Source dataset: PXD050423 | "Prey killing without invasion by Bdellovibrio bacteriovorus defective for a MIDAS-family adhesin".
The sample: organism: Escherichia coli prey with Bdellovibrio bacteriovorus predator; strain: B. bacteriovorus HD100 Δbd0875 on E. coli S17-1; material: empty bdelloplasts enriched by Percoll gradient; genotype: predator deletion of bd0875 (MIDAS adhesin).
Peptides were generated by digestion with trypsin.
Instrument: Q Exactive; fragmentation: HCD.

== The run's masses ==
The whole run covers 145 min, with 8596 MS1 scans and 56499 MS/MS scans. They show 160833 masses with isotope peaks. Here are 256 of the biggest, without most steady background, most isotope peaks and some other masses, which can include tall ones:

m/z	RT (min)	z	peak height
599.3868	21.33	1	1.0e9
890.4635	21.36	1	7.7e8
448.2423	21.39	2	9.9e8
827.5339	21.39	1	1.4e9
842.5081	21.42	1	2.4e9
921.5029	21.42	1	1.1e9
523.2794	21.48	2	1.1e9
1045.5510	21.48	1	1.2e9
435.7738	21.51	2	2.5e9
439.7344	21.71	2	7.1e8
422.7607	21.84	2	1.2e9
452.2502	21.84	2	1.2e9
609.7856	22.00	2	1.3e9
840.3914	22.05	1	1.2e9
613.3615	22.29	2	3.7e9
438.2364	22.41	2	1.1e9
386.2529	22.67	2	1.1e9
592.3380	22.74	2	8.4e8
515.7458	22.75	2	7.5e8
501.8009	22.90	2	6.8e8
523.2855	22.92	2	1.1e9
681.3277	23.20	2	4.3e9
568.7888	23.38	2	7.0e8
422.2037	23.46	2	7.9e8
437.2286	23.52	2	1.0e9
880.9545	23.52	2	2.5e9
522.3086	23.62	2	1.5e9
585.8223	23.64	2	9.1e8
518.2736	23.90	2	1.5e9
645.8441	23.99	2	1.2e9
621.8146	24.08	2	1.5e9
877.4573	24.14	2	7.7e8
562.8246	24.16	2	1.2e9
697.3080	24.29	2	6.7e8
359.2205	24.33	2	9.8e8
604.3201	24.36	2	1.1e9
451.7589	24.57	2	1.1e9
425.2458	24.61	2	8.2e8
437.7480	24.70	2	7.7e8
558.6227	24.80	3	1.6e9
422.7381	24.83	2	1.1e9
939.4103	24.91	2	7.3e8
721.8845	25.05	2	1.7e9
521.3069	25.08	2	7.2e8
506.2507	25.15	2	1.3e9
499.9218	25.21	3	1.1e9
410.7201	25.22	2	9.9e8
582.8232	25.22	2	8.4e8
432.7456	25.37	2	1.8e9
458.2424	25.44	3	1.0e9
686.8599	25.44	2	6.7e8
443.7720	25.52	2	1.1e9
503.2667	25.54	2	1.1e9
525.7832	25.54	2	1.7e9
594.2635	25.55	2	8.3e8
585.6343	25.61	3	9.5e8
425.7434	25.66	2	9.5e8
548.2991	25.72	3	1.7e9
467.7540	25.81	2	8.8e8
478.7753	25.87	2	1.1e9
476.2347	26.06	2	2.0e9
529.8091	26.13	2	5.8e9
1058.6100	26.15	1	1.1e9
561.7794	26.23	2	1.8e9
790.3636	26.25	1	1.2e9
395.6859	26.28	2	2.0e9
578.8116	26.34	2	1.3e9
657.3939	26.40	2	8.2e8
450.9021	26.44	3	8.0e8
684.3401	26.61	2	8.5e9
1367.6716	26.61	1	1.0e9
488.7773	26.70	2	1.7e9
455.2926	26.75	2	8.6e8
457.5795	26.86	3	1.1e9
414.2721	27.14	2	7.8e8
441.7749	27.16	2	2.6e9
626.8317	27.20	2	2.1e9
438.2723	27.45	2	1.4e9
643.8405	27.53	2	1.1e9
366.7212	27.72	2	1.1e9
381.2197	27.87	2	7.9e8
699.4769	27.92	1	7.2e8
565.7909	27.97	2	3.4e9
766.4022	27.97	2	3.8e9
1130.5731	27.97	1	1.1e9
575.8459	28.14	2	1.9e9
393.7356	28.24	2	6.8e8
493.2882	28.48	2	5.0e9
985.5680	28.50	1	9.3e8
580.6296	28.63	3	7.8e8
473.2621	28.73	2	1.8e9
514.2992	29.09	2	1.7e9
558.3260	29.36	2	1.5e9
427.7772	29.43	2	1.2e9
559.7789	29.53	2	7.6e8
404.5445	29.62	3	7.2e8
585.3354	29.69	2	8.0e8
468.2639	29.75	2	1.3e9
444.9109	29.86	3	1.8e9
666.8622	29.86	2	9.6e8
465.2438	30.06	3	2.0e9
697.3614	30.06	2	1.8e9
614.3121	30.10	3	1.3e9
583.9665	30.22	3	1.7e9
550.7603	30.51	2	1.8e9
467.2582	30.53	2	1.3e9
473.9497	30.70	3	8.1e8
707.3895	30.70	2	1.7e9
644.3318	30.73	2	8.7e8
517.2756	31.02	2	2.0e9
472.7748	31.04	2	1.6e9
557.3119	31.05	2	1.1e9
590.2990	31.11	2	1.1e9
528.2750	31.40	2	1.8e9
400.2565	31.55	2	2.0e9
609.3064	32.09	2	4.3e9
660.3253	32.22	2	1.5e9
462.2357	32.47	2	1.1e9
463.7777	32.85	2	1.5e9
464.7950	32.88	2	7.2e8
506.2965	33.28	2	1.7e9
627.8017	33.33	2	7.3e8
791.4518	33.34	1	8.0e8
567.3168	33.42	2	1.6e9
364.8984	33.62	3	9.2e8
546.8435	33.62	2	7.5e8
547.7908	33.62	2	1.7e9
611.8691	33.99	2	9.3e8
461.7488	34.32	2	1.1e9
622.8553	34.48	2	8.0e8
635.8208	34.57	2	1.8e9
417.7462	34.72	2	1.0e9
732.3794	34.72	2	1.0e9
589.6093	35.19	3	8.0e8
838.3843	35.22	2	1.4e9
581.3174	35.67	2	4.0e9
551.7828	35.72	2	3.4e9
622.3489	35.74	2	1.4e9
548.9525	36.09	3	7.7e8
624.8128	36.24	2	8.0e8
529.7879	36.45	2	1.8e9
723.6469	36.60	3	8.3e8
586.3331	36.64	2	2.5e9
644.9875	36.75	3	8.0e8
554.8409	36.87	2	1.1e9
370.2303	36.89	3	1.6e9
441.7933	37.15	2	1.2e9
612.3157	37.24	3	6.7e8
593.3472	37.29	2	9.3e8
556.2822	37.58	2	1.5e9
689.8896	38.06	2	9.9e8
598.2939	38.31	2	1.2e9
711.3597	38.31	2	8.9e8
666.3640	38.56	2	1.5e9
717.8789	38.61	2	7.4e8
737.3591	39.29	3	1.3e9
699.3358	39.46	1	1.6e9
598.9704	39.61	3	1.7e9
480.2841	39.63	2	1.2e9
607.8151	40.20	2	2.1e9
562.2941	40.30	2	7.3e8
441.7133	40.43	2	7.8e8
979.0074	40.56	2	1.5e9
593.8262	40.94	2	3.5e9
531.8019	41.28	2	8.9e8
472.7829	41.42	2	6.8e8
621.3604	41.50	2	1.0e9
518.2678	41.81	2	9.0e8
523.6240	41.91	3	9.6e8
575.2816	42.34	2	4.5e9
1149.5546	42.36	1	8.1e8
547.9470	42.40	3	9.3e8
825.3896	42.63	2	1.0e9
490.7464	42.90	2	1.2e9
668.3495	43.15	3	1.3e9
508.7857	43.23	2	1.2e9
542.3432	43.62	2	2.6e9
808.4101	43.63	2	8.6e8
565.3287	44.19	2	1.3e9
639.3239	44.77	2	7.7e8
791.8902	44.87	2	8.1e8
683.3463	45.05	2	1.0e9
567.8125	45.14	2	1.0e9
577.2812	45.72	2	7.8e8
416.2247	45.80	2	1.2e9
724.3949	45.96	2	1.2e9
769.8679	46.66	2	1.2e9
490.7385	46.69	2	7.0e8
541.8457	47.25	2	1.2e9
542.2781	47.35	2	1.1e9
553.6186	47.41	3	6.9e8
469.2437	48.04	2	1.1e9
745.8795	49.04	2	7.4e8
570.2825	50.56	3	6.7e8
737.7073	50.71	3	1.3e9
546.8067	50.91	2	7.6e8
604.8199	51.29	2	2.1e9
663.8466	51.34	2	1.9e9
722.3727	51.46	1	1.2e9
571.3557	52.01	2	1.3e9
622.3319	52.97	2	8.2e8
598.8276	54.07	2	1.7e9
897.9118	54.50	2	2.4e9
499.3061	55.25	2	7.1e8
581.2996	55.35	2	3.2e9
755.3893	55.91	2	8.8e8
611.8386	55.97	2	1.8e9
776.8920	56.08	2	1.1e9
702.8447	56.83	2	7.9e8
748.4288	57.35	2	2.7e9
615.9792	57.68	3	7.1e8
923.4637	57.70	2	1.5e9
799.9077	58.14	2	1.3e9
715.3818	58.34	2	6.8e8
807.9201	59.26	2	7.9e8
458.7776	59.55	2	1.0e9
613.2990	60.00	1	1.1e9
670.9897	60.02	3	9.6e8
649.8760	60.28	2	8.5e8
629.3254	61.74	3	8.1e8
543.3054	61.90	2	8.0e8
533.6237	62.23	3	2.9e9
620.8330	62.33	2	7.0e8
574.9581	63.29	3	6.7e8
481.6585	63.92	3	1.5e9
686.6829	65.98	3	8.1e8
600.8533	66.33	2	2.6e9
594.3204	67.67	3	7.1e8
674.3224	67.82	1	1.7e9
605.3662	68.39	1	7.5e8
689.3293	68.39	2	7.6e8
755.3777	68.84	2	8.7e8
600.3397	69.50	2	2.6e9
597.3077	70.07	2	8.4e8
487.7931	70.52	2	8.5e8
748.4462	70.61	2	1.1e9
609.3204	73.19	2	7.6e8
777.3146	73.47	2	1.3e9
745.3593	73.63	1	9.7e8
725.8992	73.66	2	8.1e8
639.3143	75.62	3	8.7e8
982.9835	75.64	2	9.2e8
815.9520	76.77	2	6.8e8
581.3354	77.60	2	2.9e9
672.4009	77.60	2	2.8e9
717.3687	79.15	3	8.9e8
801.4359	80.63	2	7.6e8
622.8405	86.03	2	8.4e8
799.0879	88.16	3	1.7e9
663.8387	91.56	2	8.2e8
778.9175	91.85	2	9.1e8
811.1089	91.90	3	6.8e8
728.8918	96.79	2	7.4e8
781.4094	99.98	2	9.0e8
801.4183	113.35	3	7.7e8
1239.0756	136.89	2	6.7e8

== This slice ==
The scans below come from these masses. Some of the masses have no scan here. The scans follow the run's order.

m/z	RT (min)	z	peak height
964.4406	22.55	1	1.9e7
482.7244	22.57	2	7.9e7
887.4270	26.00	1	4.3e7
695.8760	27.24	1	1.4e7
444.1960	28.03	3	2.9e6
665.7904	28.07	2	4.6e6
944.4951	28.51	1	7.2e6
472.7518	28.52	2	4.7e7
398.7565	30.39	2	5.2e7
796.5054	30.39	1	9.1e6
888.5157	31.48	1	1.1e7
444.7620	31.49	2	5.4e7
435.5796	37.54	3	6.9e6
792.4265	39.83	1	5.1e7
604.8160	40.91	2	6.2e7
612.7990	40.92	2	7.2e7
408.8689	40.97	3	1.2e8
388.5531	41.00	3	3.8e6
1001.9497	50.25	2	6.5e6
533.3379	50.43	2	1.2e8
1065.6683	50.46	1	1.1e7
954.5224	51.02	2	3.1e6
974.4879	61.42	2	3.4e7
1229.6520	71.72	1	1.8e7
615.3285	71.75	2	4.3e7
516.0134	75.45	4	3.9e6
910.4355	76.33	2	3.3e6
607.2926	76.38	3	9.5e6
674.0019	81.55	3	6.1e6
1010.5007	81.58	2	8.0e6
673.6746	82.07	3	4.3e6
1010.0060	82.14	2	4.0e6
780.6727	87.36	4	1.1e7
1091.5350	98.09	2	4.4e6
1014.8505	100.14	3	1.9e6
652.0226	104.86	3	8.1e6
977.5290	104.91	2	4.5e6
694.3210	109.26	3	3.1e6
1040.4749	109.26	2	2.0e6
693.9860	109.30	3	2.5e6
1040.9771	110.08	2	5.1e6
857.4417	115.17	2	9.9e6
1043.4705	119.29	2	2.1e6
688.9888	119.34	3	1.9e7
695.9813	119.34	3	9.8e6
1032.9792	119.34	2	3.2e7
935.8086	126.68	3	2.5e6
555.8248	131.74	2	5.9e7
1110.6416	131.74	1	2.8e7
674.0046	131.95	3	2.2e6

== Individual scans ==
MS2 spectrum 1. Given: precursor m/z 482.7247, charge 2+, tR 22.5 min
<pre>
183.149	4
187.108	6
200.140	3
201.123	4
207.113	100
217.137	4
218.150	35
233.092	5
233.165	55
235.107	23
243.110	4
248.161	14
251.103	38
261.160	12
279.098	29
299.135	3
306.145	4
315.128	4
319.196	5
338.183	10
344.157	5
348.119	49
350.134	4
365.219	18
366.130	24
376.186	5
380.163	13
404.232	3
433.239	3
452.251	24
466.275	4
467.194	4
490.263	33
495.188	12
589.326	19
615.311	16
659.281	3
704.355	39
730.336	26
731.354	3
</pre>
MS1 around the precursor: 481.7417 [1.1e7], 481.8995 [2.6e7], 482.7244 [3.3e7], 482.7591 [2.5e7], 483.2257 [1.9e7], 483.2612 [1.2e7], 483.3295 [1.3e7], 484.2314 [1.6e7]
Best hit: AYDYSFAK
How sure: confident, 99%
Also possible: nothing close
Ion assignments: y2-H2O 200.140; y2-NH3 201.123; a2 207.113; y2 218.150; b2 235.107; SFA internal 306.145; DYS-H2O internal 348.119; b3 350.134; y3 365.219; DYS internal 366.130; y4 452.251; b4-H2O 495.188; y5 615.311; y6 730.336

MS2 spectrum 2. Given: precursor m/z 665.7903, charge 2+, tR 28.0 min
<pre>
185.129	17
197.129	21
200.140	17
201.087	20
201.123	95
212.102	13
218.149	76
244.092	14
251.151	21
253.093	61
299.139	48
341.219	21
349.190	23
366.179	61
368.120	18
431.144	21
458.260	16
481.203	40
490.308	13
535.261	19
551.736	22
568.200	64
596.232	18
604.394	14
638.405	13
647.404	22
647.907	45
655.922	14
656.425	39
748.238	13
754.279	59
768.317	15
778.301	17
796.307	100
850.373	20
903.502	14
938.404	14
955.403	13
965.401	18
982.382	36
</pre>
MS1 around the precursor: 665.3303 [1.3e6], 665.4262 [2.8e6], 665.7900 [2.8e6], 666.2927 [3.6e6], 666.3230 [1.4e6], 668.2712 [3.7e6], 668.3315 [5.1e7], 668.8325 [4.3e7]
Best hit: DLHDDAEWMAK
How sure: confident, 99%
Also possible: nothing close
Ion assignments: y2-H2O 200.140; AE internal 201.087; a2 201.123; y2 218.149; LH internal 251.151; HD internal 253.093; y3 349.190; b3 366.179; HDD internal 368.120; b4 481.203; y4 535.261; y9++ 551.736; b5 596.232; a7 768.317; b7-H2O 778.301; b7 796.307; y7 850.373; y8 965.401; b8 982.382

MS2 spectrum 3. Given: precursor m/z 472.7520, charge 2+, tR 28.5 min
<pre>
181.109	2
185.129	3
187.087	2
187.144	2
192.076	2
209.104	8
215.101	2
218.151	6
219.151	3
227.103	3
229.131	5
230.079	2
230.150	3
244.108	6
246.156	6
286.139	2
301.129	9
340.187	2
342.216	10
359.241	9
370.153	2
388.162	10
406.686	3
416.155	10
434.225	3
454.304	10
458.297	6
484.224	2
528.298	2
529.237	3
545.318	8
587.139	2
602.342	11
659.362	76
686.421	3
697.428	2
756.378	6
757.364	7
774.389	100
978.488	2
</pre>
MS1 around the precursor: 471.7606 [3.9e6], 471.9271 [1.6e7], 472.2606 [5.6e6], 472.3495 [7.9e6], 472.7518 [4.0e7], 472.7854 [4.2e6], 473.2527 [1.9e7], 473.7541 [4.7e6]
Best hit: AVDGGWLAR
How sure: confident, 99%
Also possible: nothing close
Ion assignments: LA internal 185.129; VD internal 215.101; y2-NH3 229.131; DGG internal 230.079; GW internal 244.108; y2 246.156; b3 286.139; GGW internal 301.129; y3-NH3 342.216; y3 359.241; DGGW internal 416.155; y4-NH3 528.298; y4 545.318; y5 602.342; y6 659.362; y7-H2O 756.378; y7-NH3 757.364; y7 774.389

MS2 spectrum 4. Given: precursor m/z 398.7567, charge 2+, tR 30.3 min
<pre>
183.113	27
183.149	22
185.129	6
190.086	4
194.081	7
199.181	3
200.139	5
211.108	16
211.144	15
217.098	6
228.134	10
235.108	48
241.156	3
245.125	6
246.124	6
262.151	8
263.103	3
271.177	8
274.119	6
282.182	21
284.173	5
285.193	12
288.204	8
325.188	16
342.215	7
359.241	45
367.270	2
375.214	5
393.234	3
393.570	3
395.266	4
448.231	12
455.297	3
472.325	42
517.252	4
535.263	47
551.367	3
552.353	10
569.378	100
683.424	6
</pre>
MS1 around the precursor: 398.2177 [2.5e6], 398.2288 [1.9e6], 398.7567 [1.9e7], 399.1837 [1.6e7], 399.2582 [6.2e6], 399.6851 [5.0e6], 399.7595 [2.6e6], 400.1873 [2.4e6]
Best hit: LNPLALR
How sure: confident, 99%
Also possible: nothing close
Ion assignments: PL-CO internal 183.149; LA internal 185.129; a2 200.139; b2-NH3 211.108; PL internal 211.144; b2 228.134; y2-NH3 271.177; PLA internal 282.182; y5++ 285.193; y2 288.204; b3 325.188; y6++ 342.215; y3 359.241; PLAL internal 395.266; y4-NH3 455.297; y4 472.325; y5-NH3 552.353; y5 569.378; y6 683.424

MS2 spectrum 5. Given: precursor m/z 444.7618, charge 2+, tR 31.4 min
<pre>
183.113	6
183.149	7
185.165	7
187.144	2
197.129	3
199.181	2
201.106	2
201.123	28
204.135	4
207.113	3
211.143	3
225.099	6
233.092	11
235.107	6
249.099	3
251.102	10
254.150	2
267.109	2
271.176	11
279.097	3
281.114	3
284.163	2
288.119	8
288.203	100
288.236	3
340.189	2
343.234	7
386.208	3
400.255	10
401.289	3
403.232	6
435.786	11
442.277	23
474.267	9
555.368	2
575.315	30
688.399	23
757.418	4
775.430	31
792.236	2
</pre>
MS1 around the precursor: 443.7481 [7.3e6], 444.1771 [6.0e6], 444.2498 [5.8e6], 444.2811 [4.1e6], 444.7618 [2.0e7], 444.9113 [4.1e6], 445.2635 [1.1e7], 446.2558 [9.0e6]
Best hit: LSLTADLR
How sure: confident, 99%
Also possible: nothing close
Ion assignments: b2-H2O 183.113; b2 201.123; y2-NH3 271.176; TAD internal 288.119; y2 288.203; y3-NH3 386.208; y3 403.232; y4 474.267; y5 575.315; y6 688.399; y7-H2O 757.418; y7 775.430

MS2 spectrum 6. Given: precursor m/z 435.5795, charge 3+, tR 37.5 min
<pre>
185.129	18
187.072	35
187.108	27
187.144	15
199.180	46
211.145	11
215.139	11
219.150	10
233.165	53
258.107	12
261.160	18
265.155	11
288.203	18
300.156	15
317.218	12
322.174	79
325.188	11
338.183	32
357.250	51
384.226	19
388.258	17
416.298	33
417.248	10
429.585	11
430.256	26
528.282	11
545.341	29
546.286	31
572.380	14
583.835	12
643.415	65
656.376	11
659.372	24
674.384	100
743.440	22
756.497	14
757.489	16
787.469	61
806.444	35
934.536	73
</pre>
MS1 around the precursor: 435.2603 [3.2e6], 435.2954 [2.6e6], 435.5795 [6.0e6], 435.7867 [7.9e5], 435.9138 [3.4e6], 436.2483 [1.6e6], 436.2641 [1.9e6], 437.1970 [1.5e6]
Best hit: ADAIFIEELRK
How sure: confident, 99%
Also possible: nothing close
Ion assignments: b2 187.072; b3 258.107; DAI internal 300.156; y3 416.298; EELR internal 528.282; y4 545.341; y5-H2O 656.376; y5 674.384; y6 787.469; y7 934.536

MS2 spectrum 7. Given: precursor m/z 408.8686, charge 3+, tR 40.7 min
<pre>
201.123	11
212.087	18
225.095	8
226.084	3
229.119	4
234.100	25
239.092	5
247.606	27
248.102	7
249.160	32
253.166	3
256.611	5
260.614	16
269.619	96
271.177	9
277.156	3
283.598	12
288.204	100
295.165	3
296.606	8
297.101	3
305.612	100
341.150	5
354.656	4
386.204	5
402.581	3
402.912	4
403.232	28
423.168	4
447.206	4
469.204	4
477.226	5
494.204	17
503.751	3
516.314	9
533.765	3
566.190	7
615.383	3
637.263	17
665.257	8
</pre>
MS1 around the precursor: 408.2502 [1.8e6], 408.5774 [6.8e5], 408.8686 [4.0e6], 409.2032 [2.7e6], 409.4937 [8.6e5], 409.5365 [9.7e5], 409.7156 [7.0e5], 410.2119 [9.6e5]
Best hit: GTLGQDVIDIR and a calcium ion in place of two protons (+37.947 Da), position not fixed by the fragments
How sure: fairly confident, 90%
Also possible: nothing close
Ion assignments: y2-NH3 271.177; y2 288.204; y3-NH3 386.204; y3 403.232; y8++ 477.226; y4 516.314; y9++ 533.765; y5 615.383

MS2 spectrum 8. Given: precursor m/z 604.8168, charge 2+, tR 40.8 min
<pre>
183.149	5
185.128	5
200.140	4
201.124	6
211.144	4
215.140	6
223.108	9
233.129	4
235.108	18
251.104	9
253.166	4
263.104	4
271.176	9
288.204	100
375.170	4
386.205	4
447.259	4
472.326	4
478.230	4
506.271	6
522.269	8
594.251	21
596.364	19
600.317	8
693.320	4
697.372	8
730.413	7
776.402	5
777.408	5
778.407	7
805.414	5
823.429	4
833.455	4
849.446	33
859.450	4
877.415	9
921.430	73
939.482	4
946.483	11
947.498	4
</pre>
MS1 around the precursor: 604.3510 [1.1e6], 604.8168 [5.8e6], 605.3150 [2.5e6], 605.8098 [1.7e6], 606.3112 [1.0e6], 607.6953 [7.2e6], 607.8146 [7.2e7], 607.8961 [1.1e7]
Best hit: unknown

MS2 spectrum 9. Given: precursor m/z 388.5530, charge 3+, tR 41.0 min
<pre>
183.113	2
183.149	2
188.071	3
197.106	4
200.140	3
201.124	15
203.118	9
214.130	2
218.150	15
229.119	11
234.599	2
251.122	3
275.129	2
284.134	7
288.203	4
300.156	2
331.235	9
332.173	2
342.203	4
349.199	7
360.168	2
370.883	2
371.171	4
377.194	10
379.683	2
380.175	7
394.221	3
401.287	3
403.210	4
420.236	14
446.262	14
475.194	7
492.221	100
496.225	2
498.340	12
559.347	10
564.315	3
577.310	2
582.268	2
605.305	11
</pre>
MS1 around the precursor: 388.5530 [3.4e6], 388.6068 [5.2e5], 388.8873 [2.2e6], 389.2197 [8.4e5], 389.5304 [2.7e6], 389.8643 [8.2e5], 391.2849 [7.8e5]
Best hit: RGYDILDLAK
How sure: confident, 99%
Also possible: nothing close
Ion assignments: b2-NH3 197.106; y2-H2O 200.140; y2-NH3 201.124; b2 214.130; y2 218.150; DI internal 229.119; DLA internal 300.156; y3 331.235; DIL internal 342.203; a3 349.199; b3-NH3 360.168; b3 377.194; y4 446.262; b4-NH3 475.194; b4 492.221; y5 559.347; a5 577.310; b5 605.305

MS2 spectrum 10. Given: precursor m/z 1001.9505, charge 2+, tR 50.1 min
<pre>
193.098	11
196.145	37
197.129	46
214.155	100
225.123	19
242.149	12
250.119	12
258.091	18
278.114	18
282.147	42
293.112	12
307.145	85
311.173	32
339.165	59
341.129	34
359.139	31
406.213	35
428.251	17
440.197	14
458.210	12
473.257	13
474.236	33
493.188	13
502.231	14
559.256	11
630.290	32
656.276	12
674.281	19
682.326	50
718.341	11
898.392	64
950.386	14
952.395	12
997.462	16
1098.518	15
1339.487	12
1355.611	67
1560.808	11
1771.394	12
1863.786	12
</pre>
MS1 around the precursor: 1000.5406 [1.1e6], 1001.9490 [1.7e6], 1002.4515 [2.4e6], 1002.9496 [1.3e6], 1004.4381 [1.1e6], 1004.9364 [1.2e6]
Best hit: QIGGYEPC[Carbamidomethyl]TVTDFEVC[Carbamidomethyl]K
How sure: confident, 99%
Also possible: nothing close
Ion assignments: a2 214.155; b2-NH3 225.123; b2 242.149; PC[Carbamidomethyl] internal 258.091; GGY internal 278.114; b3-NH3 282.147; YE internal 293.112; y2 307.145; b4-NH3 339.165; PC[Carbamidomethyl]T-H2O internal 341.129; PC[Carbamidomethyl]T internal 359.139; y3 406.213; PC[Carbamidomethyl]TV internal 458.210; b5-NH3 502.231; PC[Carbamidomethyl]TVT internal 559.256; b6-H2O 630.290; PC[Carbamidomethyl]TVTD internal 674.281; y5 682.326; y7 898.392; y8 997.462; y9 1098.518; y11 1355.611

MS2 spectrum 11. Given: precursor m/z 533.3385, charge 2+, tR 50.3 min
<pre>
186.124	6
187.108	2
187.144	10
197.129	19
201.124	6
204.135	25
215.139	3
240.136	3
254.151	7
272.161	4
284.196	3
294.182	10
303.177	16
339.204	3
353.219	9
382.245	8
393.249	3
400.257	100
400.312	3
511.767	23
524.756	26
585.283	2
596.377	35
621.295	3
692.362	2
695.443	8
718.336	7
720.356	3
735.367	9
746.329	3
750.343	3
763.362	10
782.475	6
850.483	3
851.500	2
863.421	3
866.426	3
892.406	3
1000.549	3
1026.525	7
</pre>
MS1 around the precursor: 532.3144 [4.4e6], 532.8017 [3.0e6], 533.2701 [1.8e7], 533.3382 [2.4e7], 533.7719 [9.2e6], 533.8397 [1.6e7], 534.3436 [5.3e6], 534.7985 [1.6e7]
Best hit: GILSVPVPVGK
How sure: confident, 99%
Also possible: nothing close
Ion assignments: y2-H2O 186.124; y2-NH3 187.108; VP internal 197.129; LS internal 201.124; y2 204.135; PVG internal 254.151; b3 284.196; PVP internal 294.182; b4-H2O 353.219; y4-H2O 382.245; VPVP internal 393.249; y4 400.257; y6 596.377; y7 695.443; y8 782.475

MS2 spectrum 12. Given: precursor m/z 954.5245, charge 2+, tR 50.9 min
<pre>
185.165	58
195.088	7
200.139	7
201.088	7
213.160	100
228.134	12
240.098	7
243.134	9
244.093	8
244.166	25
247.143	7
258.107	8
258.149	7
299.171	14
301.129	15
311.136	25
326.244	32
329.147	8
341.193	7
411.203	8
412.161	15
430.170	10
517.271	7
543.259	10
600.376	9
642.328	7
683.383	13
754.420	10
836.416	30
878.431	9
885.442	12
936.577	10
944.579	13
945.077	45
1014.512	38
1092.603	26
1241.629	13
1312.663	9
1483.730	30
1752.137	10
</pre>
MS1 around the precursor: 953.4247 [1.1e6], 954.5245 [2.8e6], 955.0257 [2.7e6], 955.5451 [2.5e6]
Best hit: IVIVGGGAGGLEMATQLGHK
How sure: fairly confident, 90%
Also possible: nothing close
Ion assignments: a2 185.165; GH internal 195.088; b2 213.160; GGL internal 228.134; LE internal 243.134; QLG internal 299.171; b3 326.244; y3 341.193; y6 683.383; y7 754.420; y9 1014.512; y12 1241.629; y13 1312.663; y16 1483.730

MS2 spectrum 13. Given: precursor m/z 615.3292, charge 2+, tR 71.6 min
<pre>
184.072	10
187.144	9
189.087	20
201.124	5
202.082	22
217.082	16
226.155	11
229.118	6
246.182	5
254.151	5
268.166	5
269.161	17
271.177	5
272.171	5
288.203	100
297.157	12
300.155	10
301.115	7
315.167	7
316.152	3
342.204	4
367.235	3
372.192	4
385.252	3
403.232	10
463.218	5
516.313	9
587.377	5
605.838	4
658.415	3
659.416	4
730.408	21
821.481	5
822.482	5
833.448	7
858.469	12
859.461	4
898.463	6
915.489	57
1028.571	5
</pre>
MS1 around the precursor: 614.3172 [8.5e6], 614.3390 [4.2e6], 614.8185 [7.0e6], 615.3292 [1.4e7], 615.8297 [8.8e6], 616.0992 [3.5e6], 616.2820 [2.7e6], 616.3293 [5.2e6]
Compared with scan 7, this peptide measures about 5.06 Da heavier. Shared peaks include scan 7's y2, y3 and y4.
Best hit: [Carbamyl]-GTLGQDVIDIR
How sure: fairly confident, 85%
Also possible: nothing close
Ion assignments: b2-H2O 184.072; ID-CO internal 201.124; b2 202.082; ID internal 229.118; y2-NH3 271.177; y2 288.203; b3-H2O 297.157; GQD internal 301.115; b3 315.167; IDI internal 342.204; b4 372.192; y3 403.232; y4 516.313; y6 730.408; y7 858.469; y8-NH3 898.463; y8 915.489; y9 1028.571

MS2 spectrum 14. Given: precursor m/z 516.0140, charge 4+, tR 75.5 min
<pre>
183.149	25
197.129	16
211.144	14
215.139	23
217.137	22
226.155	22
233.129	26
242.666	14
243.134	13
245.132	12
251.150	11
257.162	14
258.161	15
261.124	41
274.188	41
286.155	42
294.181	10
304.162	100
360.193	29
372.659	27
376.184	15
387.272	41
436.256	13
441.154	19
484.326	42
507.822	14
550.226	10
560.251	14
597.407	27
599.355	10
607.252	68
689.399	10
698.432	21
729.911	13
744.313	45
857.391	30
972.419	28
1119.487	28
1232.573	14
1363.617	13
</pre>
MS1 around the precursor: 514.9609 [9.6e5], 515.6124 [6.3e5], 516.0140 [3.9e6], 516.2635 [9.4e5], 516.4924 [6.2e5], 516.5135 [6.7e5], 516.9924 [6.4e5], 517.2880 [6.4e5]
Best hit: LPKPYVMLFDLHGMDER
How sure: confident, 99%
Also possible: nothing close
Ion assignments: a2 183.149; b2 211.144; ML-CO internal 217.137; PK internal 226.155; PY-CO internal 233.129; ML internal 245.132; LH internal 251.150; PY internal 261.124; y2-H2O 286.155; y2 304.162; PYV internal 360.193; y6++ 372.659; LFD internal 376.184; HGMD internal 441.154; y4 550.226; y9++ 560.251; b5 599.355; y5 607.252; b6 698.432; y6 744.313; y7 857.391; y8 972.419; y9 1119.487; y10 1232.573; y11 1363.617

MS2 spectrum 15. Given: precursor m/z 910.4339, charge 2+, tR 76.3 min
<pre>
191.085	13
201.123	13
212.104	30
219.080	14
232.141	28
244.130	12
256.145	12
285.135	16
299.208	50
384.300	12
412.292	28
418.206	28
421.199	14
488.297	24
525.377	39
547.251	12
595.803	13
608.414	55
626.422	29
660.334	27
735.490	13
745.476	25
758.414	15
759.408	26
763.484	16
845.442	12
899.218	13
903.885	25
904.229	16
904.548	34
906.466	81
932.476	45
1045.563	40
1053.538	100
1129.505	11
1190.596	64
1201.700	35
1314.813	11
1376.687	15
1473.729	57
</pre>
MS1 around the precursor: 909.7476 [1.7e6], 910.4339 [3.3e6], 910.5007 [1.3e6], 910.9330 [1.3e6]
Best hit: SMQPWHFFVIEGEGR
How sure: confident, 99%
Also possible: nothing close
Ion assignments: a2 191.085; b2 219.080; y2 232.141; HF internal 285.135; y4 418.206; PWH internal 421.199; y5 547.251; y10++ 595.803; y6 660.334; y7 759.408; y8 906.466; y9 1053.538; y10 1190.596; y11 1376.687; y12 1473.729

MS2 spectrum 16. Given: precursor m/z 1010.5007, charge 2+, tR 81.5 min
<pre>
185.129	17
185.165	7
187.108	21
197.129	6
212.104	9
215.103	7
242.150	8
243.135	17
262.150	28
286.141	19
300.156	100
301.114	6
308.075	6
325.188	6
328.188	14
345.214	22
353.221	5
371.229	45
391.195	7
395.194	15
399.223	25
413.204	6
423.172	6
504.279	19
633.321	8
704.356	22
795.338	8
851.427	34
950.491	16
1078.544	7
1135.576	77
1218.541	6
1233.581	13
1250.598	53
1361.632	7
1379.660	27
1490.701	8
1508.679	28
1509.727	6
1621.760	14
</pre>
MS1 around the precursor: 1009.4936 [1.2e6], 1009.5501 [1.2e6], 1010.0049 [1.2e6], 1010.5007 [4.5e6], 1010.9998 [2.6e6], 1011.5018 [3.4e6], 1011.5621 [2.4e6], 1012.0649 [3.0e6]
Best hit: LADVIEEN[Deamidated]GQVFAELESR
How sure: confident, 99%
Also possible: nothing close
Ion assignments: b2 185.129; DV-CO internal 187.108; DV internal 215.103; IE internal 243.135; y2 262.150; ADV internal 286.141; b3 300.156; N[Deamidated]GQ internal 301.114; DVI internal 328.188; a4 371.229; y3 391.195; b4 399.223; y4 504.279; y5 633.321; y6 704.356; y7 851.427; y8 950.491; y9 1078.544; y10 1135.576; y11-NH3 1233.581; y11 1250.598; y12-H2O 1361.632; y12 1379.660; y13-H2O 1490.701; y13 1508.679; y14 1621.760

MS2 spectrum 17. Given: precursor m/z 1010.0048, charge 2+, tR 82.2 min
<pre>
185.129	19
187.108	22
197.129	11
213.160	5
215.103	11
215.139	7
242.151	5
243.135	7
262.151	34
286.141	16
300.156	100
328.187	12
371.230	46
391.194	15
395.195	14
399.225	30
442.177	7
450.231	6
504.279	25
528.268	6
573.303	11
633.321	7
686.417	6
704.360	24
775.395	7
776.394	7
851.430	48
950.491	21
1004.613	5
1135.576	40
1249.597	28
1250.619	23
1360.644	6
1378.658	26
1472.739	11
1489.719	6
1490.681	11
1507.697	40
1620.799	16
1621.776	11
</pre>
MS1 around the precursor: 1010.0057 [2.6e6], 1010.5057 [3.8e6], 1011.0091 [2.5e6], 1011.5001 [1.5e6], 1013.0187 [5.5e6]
Against scan 16, this peptide measures about 0.99 Da lighter. The peaks in common include scan 16's y2, y3, y4, y5, y6, y7, y8 and y10. Shifted by that mass: scan 16's y12 to 1378.658, y13 to 1507.697, y14 to 1620.799.
Best hit: LADVIEENGQVFAELESR
How sure: confident, 99%
Also possible: nothing close
Ion assignments: b2 185.129; DV-CO internal 187.108; VI internal 213.160; DV internal 215.103; IE-CO internal 215.139; IE internal 243.135; y2 262.151; ADV internal 286.141; b3 300.156; DVI internal 328.187; a4 371.230; y3 391.194; b4 399.225; y4 504.279; y5 633.321; y6 704.360; y7 851.430; y8 950.491; y10 1135.576; y12-H2O 1360.644; y12 1378.658; y13-NH3 1490.681; y13 1507.697; y14 1620.799

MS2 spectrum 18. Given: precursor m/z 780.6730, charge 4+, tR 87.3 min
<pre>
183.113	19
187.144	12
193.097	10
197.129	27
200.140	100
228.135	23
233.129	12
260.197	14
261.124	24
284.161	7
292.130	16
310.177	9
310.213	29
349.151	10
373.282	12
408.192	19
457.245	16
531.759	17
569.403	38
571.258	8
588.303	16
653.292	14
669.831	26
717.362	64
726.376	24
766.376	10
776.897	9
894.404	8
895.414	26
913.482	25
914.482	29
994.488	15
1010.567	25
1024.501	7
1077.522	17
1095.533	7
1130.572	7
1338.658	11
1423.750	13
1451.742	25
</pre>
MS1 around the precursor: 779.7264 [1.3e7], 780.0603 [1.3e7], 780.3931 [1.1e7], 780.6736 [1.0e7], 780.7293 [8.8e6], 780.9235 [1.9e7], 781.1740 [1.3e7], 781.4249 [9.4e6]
Best hit: NIFGYQYTIPTHQGRGAEQIYIPVLIK
How sure: tentative, 60%
Also possible: nothing close
Ion assignments: y3++ 187.144; a2 200.140; b2 228.135; y2 260.197; IPV internal 310.213; GYQ internal 349.151; y3 373.282; y5 569.403; y18++ 1010.567
Probable co-eluting peptide: AIDDHTLEVTLSEPVPYFYK/3 at m/z 779.73, with y2 310.177; y3 457.245; b6 653.292; y5 717.362; b7 766.376; b8 895.414; y7 913.482; b9 994.488; b10 1095.533

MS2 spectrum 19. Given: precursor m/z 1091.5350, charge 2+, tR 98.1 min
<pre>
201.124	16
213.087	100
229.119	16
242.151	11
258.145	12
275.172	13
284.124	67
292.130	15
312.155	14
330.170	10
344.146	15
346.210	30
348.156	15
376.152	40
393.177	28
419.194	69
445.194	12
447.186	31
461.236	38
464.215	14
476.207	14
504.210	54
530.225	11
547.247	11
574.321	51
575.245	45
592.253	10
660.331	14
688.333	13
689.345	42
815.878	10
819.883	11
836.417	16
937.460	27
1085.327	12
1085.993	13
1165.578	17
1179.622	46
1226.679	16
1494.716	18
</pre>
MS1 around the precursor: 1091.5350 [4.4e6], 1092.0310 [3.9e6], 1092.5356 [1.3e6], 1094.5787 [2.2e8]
Best hit: APDYQITDIDLTFDLDAQK
How sure: confident, 99%
Also possible: nothing close
Ion assignments: DI-CO internal 201.124; PD internal 213.087; DI internal 229.119; QI internal 242.151; y2-NH3 258.145; y2 275.172; b3 284.124; YQ internal 292.130; DID internal 344.146; y3 346.210; PDY internal 376.152; a4 419.194; TDID internal 445.194; b4 447.186; y4 461.236; PDYQ internal 504.210; y5 574.321; b5 575.245; b6 688.333; y6 689.345; y7 836.417; y8 937.460; y10 1165.578; y13 1494.716

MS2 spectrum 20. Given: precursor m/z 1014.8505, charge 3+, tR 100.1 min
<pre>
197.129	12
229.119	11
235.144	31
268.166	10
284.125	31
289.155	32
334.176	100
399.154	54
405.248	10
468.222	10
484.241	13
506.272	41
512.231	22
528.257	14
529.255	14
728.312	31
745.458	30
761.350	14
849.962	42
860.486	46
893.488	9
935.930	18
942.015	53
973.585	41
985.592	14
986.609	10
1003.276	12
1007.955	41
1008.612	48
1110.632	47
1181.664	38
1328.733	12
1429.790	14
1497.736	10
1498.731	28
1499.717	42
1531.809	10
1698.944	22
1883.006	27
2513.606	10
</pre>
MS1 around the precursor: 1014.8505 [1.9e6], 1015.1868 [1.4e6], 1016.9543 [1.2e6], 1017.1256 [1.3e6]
Best hit: AVYVPADDLTDPSPATTFAHLDATVVLSR
How sure: fairly confident, 90%
Also possible: nothing close
Ion assignments: VP internal 197.129; DL internal 229.119; VPA internal 268.166; PAD internal 284.125; b3 334.176; PADD internal 399.154; y7 745.458; y16++ 849.962; y8 860.486; y17++ 893.488; y18++ 942.015; y9 973.585; y10 1110.632; y11 1181.664; y12 1328.733; y13 1429.790; y16 1698.944; y18 1883.006

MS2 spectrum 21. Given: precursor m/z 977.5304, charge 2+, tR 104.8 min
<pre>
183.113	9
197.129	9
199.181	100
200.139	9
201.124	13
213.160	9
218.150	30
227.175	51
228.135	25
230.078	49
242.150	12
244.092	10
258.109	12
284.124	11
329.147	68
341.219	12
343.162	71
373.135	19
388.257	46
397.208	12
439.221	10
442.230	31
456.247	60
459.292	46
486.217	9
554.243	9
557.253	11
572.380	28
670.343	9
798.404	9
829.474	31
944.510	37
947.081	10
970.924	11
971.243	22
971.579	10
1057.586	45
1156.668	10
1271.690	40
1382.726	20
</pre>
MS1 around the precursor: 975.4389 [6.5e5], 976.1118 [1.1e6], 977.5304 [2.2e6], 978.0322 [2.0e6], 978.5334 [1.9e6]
Best hit: LINDVQDVLDEQLAGLAK
How sure: confident, 99%
Also possible: nothing close
Ion assignments: a2 199.181; y2-H2O 200.139; y2-NH3 201.124; VL internal 213.160; y2 218.150; b2 227.175; IN internal 228.135; ND internal 230.078; QL internal 242.150; QD internal 244.092; EQ internal 258.109; NDV internal 329.147; b3 341.219; IND internal 343.162; DEQ internal 373.135; y4 388.257; b4-NH3 439.221; INDV internal 442.230; b4 456.247; y5 459.292; y6 572.380; b7 798.404; y8 829.474; y9 944.510; y10 1057.586; y11 1156.668; y12 1271.690; y13-NH3 1382.726

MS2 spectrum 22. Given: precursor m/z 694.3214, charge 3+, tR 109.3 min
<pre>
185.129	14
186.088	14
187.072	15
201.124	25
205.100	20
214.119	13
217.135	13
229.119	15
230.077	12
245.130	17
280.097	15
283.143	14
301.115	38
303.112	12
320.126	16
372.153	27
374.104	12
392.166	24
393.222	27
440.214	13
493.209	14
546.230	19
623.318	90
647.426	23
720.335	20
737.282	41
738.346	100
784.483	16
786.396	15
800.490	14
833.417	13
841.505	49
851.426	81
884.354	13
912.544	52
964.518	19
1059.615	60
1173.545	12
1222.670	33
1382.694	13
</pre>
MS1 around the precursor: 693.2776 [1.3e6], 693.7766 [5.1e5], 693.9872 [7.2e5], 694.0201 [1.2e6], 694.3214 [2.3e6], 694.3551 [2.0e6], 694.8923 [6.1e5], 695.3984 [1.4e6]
Best hit: M[Oxidation]TPFMTEDFLLDTEFAR as its M+1 isotope
How sure: leaning, 65%
Also possible: MTPFM[Oxidation]TEDFLLDTEFAR as its M+1 isotope, doubtful, 25%
The doubt is over which residue is modified.
Ion assignments (top candidate): y3 393.222; b4 493.209; y5 623.318; y6-H2O 720.335; y6 738.346; y7-H2O 833.417; y7 851.426; y8 964.518

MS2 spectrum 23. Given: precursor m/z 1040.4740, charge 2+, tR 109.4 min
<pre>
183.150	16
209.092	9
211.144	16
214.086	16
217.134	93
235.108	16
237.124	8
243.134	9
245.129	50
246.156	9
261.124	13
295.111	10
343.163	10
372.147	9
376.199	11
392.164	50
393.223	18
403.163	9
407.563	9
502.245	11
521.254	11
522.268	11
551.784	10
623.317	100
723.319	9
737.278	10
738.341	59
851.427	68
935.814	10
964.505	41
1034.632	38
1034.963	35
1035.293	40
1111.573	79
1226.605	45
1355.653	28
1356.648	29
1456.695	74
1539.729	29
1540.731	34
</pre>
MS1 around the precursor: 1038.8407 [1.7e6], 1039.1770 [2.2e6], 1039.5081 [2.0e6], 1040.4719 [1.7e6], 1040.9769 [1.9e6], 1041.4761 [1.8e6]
Best hit: MTPFM[Oxidation]TEDFLLDTEFAR
How sure: fairly confident, 85%
Also possible: M[Oxidation]TPFMTEDFLLDTEFAR, doubtful, 10%
The doubt is over which residue is modified.
Ion assignments (top candidate): PF-CO internal 217.134; PF internal 245.129; y2 246.156; FM[Oxidation] internal 295.111; y3-NH3 376.199; PFM[Oxidation] internal 392.164; y3 393.223; y4 522.268; y5 623.317; PFM[Oxidation]TED internal 737.278; y6 738.341; y7 851.427; y8 964.505; y9 1111.573; y10 1226.605; y11 1355.653; y11 isotope 1356.648; y12 1456.695; y13-CH4SO 1539.729; y13-CH4SO isotope 1540.731

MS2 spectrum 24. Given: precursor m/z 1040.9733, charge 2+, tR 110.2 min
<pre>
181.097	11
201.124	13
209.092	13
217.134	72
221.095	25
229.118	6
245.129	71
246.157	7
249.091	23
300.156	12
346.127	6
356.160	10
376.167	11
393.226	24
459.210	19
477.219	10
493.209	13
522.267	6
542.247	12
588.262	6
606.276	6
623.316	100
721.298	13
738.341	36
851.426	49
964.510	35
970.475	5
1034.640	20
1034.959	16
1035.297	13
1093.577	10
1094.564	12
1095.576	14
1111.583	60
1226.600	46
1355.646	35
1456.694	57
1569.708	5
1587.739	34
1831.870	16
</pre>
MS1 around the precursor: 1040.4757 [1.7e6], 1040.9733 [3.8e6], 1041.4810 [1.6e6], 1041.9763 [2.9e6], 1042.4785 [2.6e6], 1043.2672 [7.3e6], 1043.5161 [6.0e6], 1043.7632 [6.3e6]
Best hit: M[Oxidation]TPFMTEDFLLDTEFAR as its M+1 isotope
How sure: confident, 99%
Also possible: nothing close
Ion assignments: LD-CO internal 201.124; PF-CO internal 217.134; a2 221.095; LD internal 229.118; PF internal 245.129; y2 246.157; b2 249.091; TED internal 346.127; PFM internal 376.167; y3 393.226; LDTE internal 459.210; TPFM internal 477.219; b4 493.209; y4 522.267; y5 623.316; y6 738.341; y7 851.426; y8 964.510; y9-H2O 1093.577; y9 1111.583; y10 1226.600; y11 1355.646; y12 1456.694; y13 1587.739; y15 1831.870

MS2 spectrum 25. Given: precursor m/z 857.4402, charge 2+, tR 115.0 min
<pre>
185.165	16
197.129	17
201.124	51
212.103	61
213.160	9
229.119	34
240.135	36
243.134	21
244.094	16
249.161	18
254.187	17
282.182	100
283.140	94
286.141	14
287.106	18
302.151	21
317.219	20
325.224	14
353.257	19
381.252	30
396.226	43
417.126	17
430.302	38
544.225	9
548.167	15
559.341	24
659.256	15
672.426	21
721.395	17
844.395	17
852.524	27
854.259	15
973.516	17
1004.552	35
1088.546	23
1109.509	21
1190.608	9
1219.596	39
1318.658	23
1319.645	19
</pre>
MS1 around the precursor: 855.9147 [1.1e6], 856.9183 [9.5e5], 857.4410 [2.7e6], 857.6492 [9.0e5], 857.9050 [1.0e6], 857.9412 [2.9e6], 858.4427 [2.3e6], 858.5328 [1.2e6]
Best hit: no confident match

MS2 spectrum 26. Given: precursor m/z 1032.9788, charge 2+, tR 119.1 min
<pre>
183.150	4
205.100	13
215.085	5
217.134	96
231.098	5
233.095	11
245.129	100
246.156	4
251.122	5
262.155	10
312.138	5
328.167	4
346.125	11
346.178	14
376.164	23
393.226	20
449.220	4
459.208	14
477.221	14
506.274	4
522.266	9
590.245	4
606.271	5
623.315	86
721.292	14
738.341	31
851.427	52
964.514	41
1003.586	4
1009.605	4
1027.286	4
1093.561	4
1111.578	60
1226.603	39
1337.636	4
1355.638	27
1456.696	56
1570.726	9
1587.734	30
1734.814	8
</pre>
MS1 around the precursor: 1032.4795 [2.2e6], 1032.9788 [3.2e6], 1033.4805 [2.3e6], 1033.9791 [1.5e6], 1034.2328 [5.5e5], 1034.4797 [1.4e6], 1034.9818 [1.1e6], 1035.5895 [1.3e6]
Best hit: MTPFMTEDFLLDTEFAR as its M+1 isotope
How sure: confident, 99%
Also possible: nothing close
Ion assignments: a2 205.100; b2-H2O 215.085; PF-CO internal 217.134; TE internal 231.098; b2 233.095; PF internal 245.129; y2 246.156; b3-H2O 312.138; TPF-H2O internal 328.167; TED internal 346.125; TPF internal 346.178; y3 393.226; a4 449.220; b4-H2O 459.208; b4 477.221; y4 522.266; b5-H2O 590.245; y5 623.315; y6 738.341; y7 851.427; y8 964.514; y9-H2O 1093.561; y9 1111.578; y10 1226.603; y11-H2O 1337.636; y11 1355.638; y12 1456.696; y13 1587.734; y14 1734.814

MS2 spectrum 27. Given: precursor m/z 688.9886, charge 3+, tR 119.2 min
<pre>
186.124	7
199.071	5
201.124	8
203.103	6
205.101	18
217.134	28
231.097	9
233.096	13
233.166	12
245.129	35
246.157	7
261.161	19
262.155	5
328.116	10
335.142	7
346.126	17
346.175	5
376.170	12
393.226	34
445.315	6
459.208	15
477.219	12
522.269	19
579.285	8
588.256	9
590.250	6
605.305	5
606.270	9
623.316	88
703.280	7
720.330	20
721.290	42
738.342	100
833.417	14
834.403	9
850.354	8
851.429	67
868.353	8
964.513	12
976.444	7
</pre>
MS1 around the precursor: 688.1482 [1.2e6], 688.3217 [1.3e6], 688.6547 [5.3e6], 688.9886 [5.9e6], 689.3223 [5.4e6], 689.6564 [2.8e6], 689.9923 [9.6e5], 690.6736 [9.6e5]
Best hit: MTPFMTEDFLLDTEFAR as its M+1 isotope
How sure: confident, 99%
Also possible: nothing close
Ion assignments: TE-CO internal 203.103; a2 205.101; PF-CO internal 217.134; TE internal 231.097; b2 233.096; FL-CO internal 233.166; PF internal 245.129; y2 246.157; FL internal 261.161; TED-H2O internal 328.116; TED internal 346.126; TPF internal 346.175; PFM internal 376.170; y3 393.226; b4-H2O 459.208; b4 477.219; y4 522.269; b5-H2O 590.250; y5-H2O 605.305; y5 623.316; y6-H2O 720.330; PFMTED internal 721.290; y6 738.342; y7-H2O 833.417; y7-NH3 834.403; y7 851.429; y8 964.513

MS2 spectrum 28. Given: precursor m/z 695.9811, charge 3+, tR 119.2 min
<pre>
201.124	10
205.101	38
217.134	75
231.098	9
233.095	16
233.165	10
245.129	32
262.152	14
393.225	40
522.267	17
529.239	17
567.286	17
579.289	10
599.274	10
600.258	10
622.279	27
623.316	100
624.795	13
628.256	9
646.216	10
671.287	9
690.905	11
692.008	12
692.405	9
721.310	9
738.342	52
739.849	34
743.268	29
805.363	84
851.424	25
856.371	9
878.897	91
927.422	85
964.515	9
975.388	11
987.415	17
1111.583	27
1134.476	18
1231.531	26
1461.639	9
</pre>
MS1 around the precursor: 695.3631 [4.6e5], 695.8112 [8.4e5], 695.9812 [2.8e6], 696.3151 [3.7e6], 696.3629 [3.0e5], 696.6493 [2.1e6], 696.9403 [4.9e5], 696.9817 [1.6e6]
Against scan 23, this peptide measures about 5.99 Da heavier. Recurring here: that scan's y3, y4, y5, y6, y7, y8 and y9.
Best hit: MTPFMTEDFLLDTEFAR, carrying a sodium ion in place of a proton (+21.982 Da) at an undetermined site
How sure: fairly confident, 90%
Also possible: nothing close
Ion assignments: a2 205.101; PF-CO internal 217.134; TE internal 231.098; b2 233.095; PF internal 245.129; y3 393.225; y4 522.267; y5 623.316; y6-NH3 721.310; y6 738.342; y12++ 739.849; PFMTE[Cation:Na]D internal 743.268; y13++ 805.363; y7 851.424; y14++ 878.897; y15++ 927.422; y8 964.515; y9 1111.583; y12-NH3 1461.639

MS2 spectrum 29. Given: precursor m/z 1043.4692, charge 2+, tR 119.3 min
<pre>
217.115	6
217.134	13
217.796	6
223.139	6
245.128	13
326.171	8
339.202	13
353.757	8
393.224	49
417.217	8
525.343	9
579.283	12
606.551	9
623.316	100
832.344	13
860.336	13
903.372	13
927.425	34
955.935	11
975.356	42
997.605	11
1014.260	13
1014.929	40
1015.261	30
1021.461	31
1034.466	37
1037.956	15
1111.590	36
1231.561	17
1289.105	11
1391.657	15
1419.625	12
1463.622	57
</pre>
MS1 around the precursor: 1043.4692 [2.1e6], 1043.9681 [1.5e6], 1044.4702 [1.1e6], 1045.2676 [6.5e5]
Best hit: MTPFMTEDFLLDTEFAR + a sodium ion in place of a proton (+21.982 Da) (site open)
How sure: doubtful, 30%
Also possible: nothing close
Ion assignments: PF-CO internal 217.134; PF internal 245.128; y3 393.224; y5 623.316; b7 860.336; y15++ 927.425; b8 975.356; precursor-H2O++ 1034.466; y9 1111.590; b12 1463.622

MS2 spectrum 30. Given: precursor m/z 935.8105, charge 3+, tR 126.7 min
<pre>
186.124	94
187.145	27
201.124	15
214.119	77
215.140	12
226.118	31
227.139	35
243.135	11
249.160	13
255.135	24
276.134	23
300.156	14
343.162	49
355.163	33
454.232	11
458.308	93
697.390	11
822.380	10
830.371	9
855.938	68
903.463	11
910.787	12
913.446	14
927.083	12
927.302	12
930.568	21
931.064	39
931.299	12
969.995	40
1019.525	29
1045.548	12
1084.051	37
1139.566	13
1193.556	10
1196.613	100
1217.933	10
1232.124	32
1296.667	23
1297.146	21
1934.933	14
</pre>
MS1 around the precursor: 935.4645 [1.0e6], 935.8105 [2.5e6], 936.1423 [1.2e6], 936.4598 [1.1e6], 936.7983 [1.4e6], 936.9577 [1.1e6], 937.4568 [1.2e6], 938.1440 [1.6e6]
Best hit: NVEAPQEVIDELETTFRFNDAVIR
How sure: fairly confident, 90%
Also possible: nothing close
Ion assignments: a2 186.124; b2 214.119; EL-CO internal 215.140; PQ internal 226.118; EL internal 243.135; VEA internal 300.156; b3 343.162; y4 458.308; y14++ 855.938; y15++ 913.446; y16++ 969.995; y17++ 1019.525; y18++ 1084.051; y19-NH3++ 1139.566; y20++ 1196.613; y21++ 1232.124; y22++ 1296.667

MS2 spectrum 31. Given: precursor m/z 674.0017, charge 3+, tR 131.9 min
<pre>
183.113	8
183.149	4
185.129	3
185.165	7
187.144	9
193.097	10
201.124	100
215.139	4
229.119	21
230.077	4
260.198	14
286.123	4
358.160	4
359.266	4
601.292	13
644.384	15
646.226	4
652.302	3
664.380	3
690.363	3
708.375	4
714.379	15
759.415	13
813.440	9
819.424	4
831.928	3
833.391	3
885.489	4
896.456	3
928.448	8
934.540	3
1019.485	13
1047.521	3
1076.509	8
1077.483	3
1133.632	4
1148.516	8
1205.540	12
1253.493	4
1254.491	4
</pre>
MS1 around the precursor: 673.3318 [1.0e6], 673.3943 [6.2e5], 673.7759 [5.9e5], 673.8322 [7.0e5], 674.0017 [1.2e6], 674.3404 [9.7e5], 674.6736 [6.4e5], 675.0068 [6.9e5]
Best hit: DLEWIRDFWDGPMVIK
How sure: fairly confident, 90%
Also possible: nothing close
Ion assignments: a2 201.124; b2 229.119; y2 260.198; GPM internal 286.123; b3 358.160; y3 359.266; y6 644.384; y7 759.415; b6 813.440; y13++ 831.928; y14++ 896.456; b7 928.448

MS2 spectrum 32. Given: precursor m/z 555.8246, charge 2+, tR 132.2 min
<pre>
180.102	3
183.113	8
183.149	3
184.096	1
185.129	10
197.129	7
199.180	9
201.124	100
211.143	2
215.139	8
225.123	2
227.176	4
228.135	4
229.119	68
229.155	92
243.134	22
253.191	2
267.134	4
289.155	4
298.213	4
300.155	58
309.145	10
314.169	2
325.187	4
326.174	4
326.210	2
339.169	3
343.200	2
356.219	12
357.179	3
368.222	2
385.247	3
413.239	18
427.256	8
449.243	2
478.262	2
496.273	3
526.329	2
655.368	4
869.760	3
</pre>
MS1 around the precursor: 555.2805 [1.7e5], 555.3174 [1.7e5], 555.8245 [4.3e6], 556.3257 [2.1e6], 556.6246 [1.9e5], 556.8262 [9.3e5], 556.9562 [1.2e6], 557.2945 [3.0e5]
Best hit: DLALIEINPL
How sure: confident, 99%
Also possible: nothing close
Ion assignments: LA internal 185.129; LI-CO internal 199.180; a2 201.124; y2-H2O 211.143; IE-CO internal 215.139; IE-H2O internal 225.123; LI internal 227.176; IN internal 228.135; b2 229.119; y2 229.155; IE internal 243.134; LAL internal 298.213; b3 300.155; y3-H2O 325.187; y3-NH3 326.174; EIN-H2O internal 339.169; y3 343.200; LIE internal 356.219; EIN internal 357.179; a4 385.247; b4 413.239; ALIE internal 427.256; b5 526.329; b6 655.368

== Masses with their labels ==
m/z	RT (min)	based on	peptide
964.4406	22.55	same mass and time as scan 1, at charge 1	AYDYSFAK
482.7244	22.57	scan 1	AYDYSFAK
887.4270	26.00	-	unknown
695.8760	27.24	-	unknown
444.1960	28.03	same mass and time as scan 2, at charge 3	DLHDDAEWMAK
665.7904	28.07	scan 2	DLHDDAEWMAK
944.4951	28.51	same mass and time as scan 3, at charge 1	AVDGGWLAR
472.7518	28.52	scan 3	AVDGGWLAR
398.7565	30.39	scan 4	LNPLALR
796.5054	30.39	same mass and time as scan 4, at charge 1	LNPLALR
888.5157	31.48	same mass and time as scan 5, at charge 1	LSLTADLR
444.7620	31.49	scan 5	LSLTADLR
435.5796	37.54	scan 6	ADAIFIEELRK
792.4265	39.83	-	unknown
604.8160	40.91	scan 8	unknown
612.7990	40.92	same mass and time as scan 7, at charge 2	GTLGQDVIDIR and a calcium ion in place of two protons (+37.947 Da), position not fixed by the fragments
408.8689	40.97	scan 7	GTLGQDVIDIR plus a calcium ion in place of two protons (+37.947 Da), site not determined
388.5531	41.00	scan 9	RGYDILDLAK
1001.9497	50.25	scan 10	QIGGYEPC[Carbamidomethyl]TVTDFEVC[Carbamidomethyl]K
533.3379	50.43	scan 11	GILSVPVPVGK
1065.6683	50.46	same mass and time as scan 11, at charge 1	GILSVPVPVGK
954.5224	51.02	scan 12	IVIVGGGAGGLEMATQLGHK
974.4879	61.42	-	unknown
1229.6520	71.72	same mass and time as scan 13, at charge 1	[Carbamyl]-GTLGQDVIDIR
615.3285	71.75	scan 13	[Carbamyl]-GTLGQDVIDIR
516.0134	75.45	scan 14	LPKPYVMLFDLHGMDER
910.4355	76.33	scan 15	SMQPWHFFVIEGEGR
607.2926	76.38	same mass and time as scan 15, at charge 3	SMQPWHFFVIEGEGR
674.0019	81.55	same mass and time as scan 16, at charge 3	LADVIEEN[Deamidated]GQVFAELESR
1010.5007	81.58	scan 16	LADVIEEN[Deamidated]GQVFAELESR
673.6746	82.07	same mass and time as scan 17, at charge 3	LADVIEENGQVFAELESR
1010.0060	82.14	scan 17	LADVIEENGQVFAELESR
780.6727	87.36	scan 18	NIFGYQYTIPTHQGRGAEQIYIPVLIK (uncertain)
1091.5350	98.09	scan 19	APDYQITDIDLTFDLDAQK
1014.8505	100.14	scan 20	AVYVPADDLTDPSPATTFAHLDATVVLSR
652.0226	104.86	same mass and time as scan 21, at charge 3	LINDVQDVLDEQLAGLAK
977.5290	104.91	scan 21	LINDVQDVLDEQLAGLAK
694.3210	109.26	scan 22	M[Oxidation]TPFMTEDFLLDTEFAR as its M+1 isotope (site uncertain)
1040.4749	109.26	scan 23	MTPFM[Oxidation]TEDFLLDTEFAR (site uncertain)
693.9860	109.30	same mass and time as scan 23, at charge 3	MTPFM[Oxidation]TEDFLLDTEFAR (site uncertain)
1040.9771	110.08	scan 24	M[Oxidation]TPFMTEDFLLDTEFAR as its M+1 isotope
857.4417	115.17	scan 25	unknown
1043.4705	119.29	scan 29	MTPFMTEDFLLDTEFAR, carrying a sodium ion in place of a proton (+21.982 Da) at an undetermined site (only a guess)
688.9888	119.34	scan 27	MTPFMTEDFLLDTEFAR as its M+1 isotope
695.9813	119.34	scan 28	MTPFMTEDFLLDTEFAR, carrying a sodium ion in place of a proton (+21.982 Da) at an undetermined site
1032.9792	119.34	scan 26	MTPFMTEDFLLDTEFAR as its M+1 isotope
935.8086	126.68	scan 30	NVEAPQEVIDELETTFRFNDAVIR
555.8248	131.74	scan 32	DLALIEINPL
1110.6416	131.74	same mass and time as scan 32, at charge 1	DLALIEINPL
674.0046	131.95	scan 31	DLEWIRDFWDGPMVIK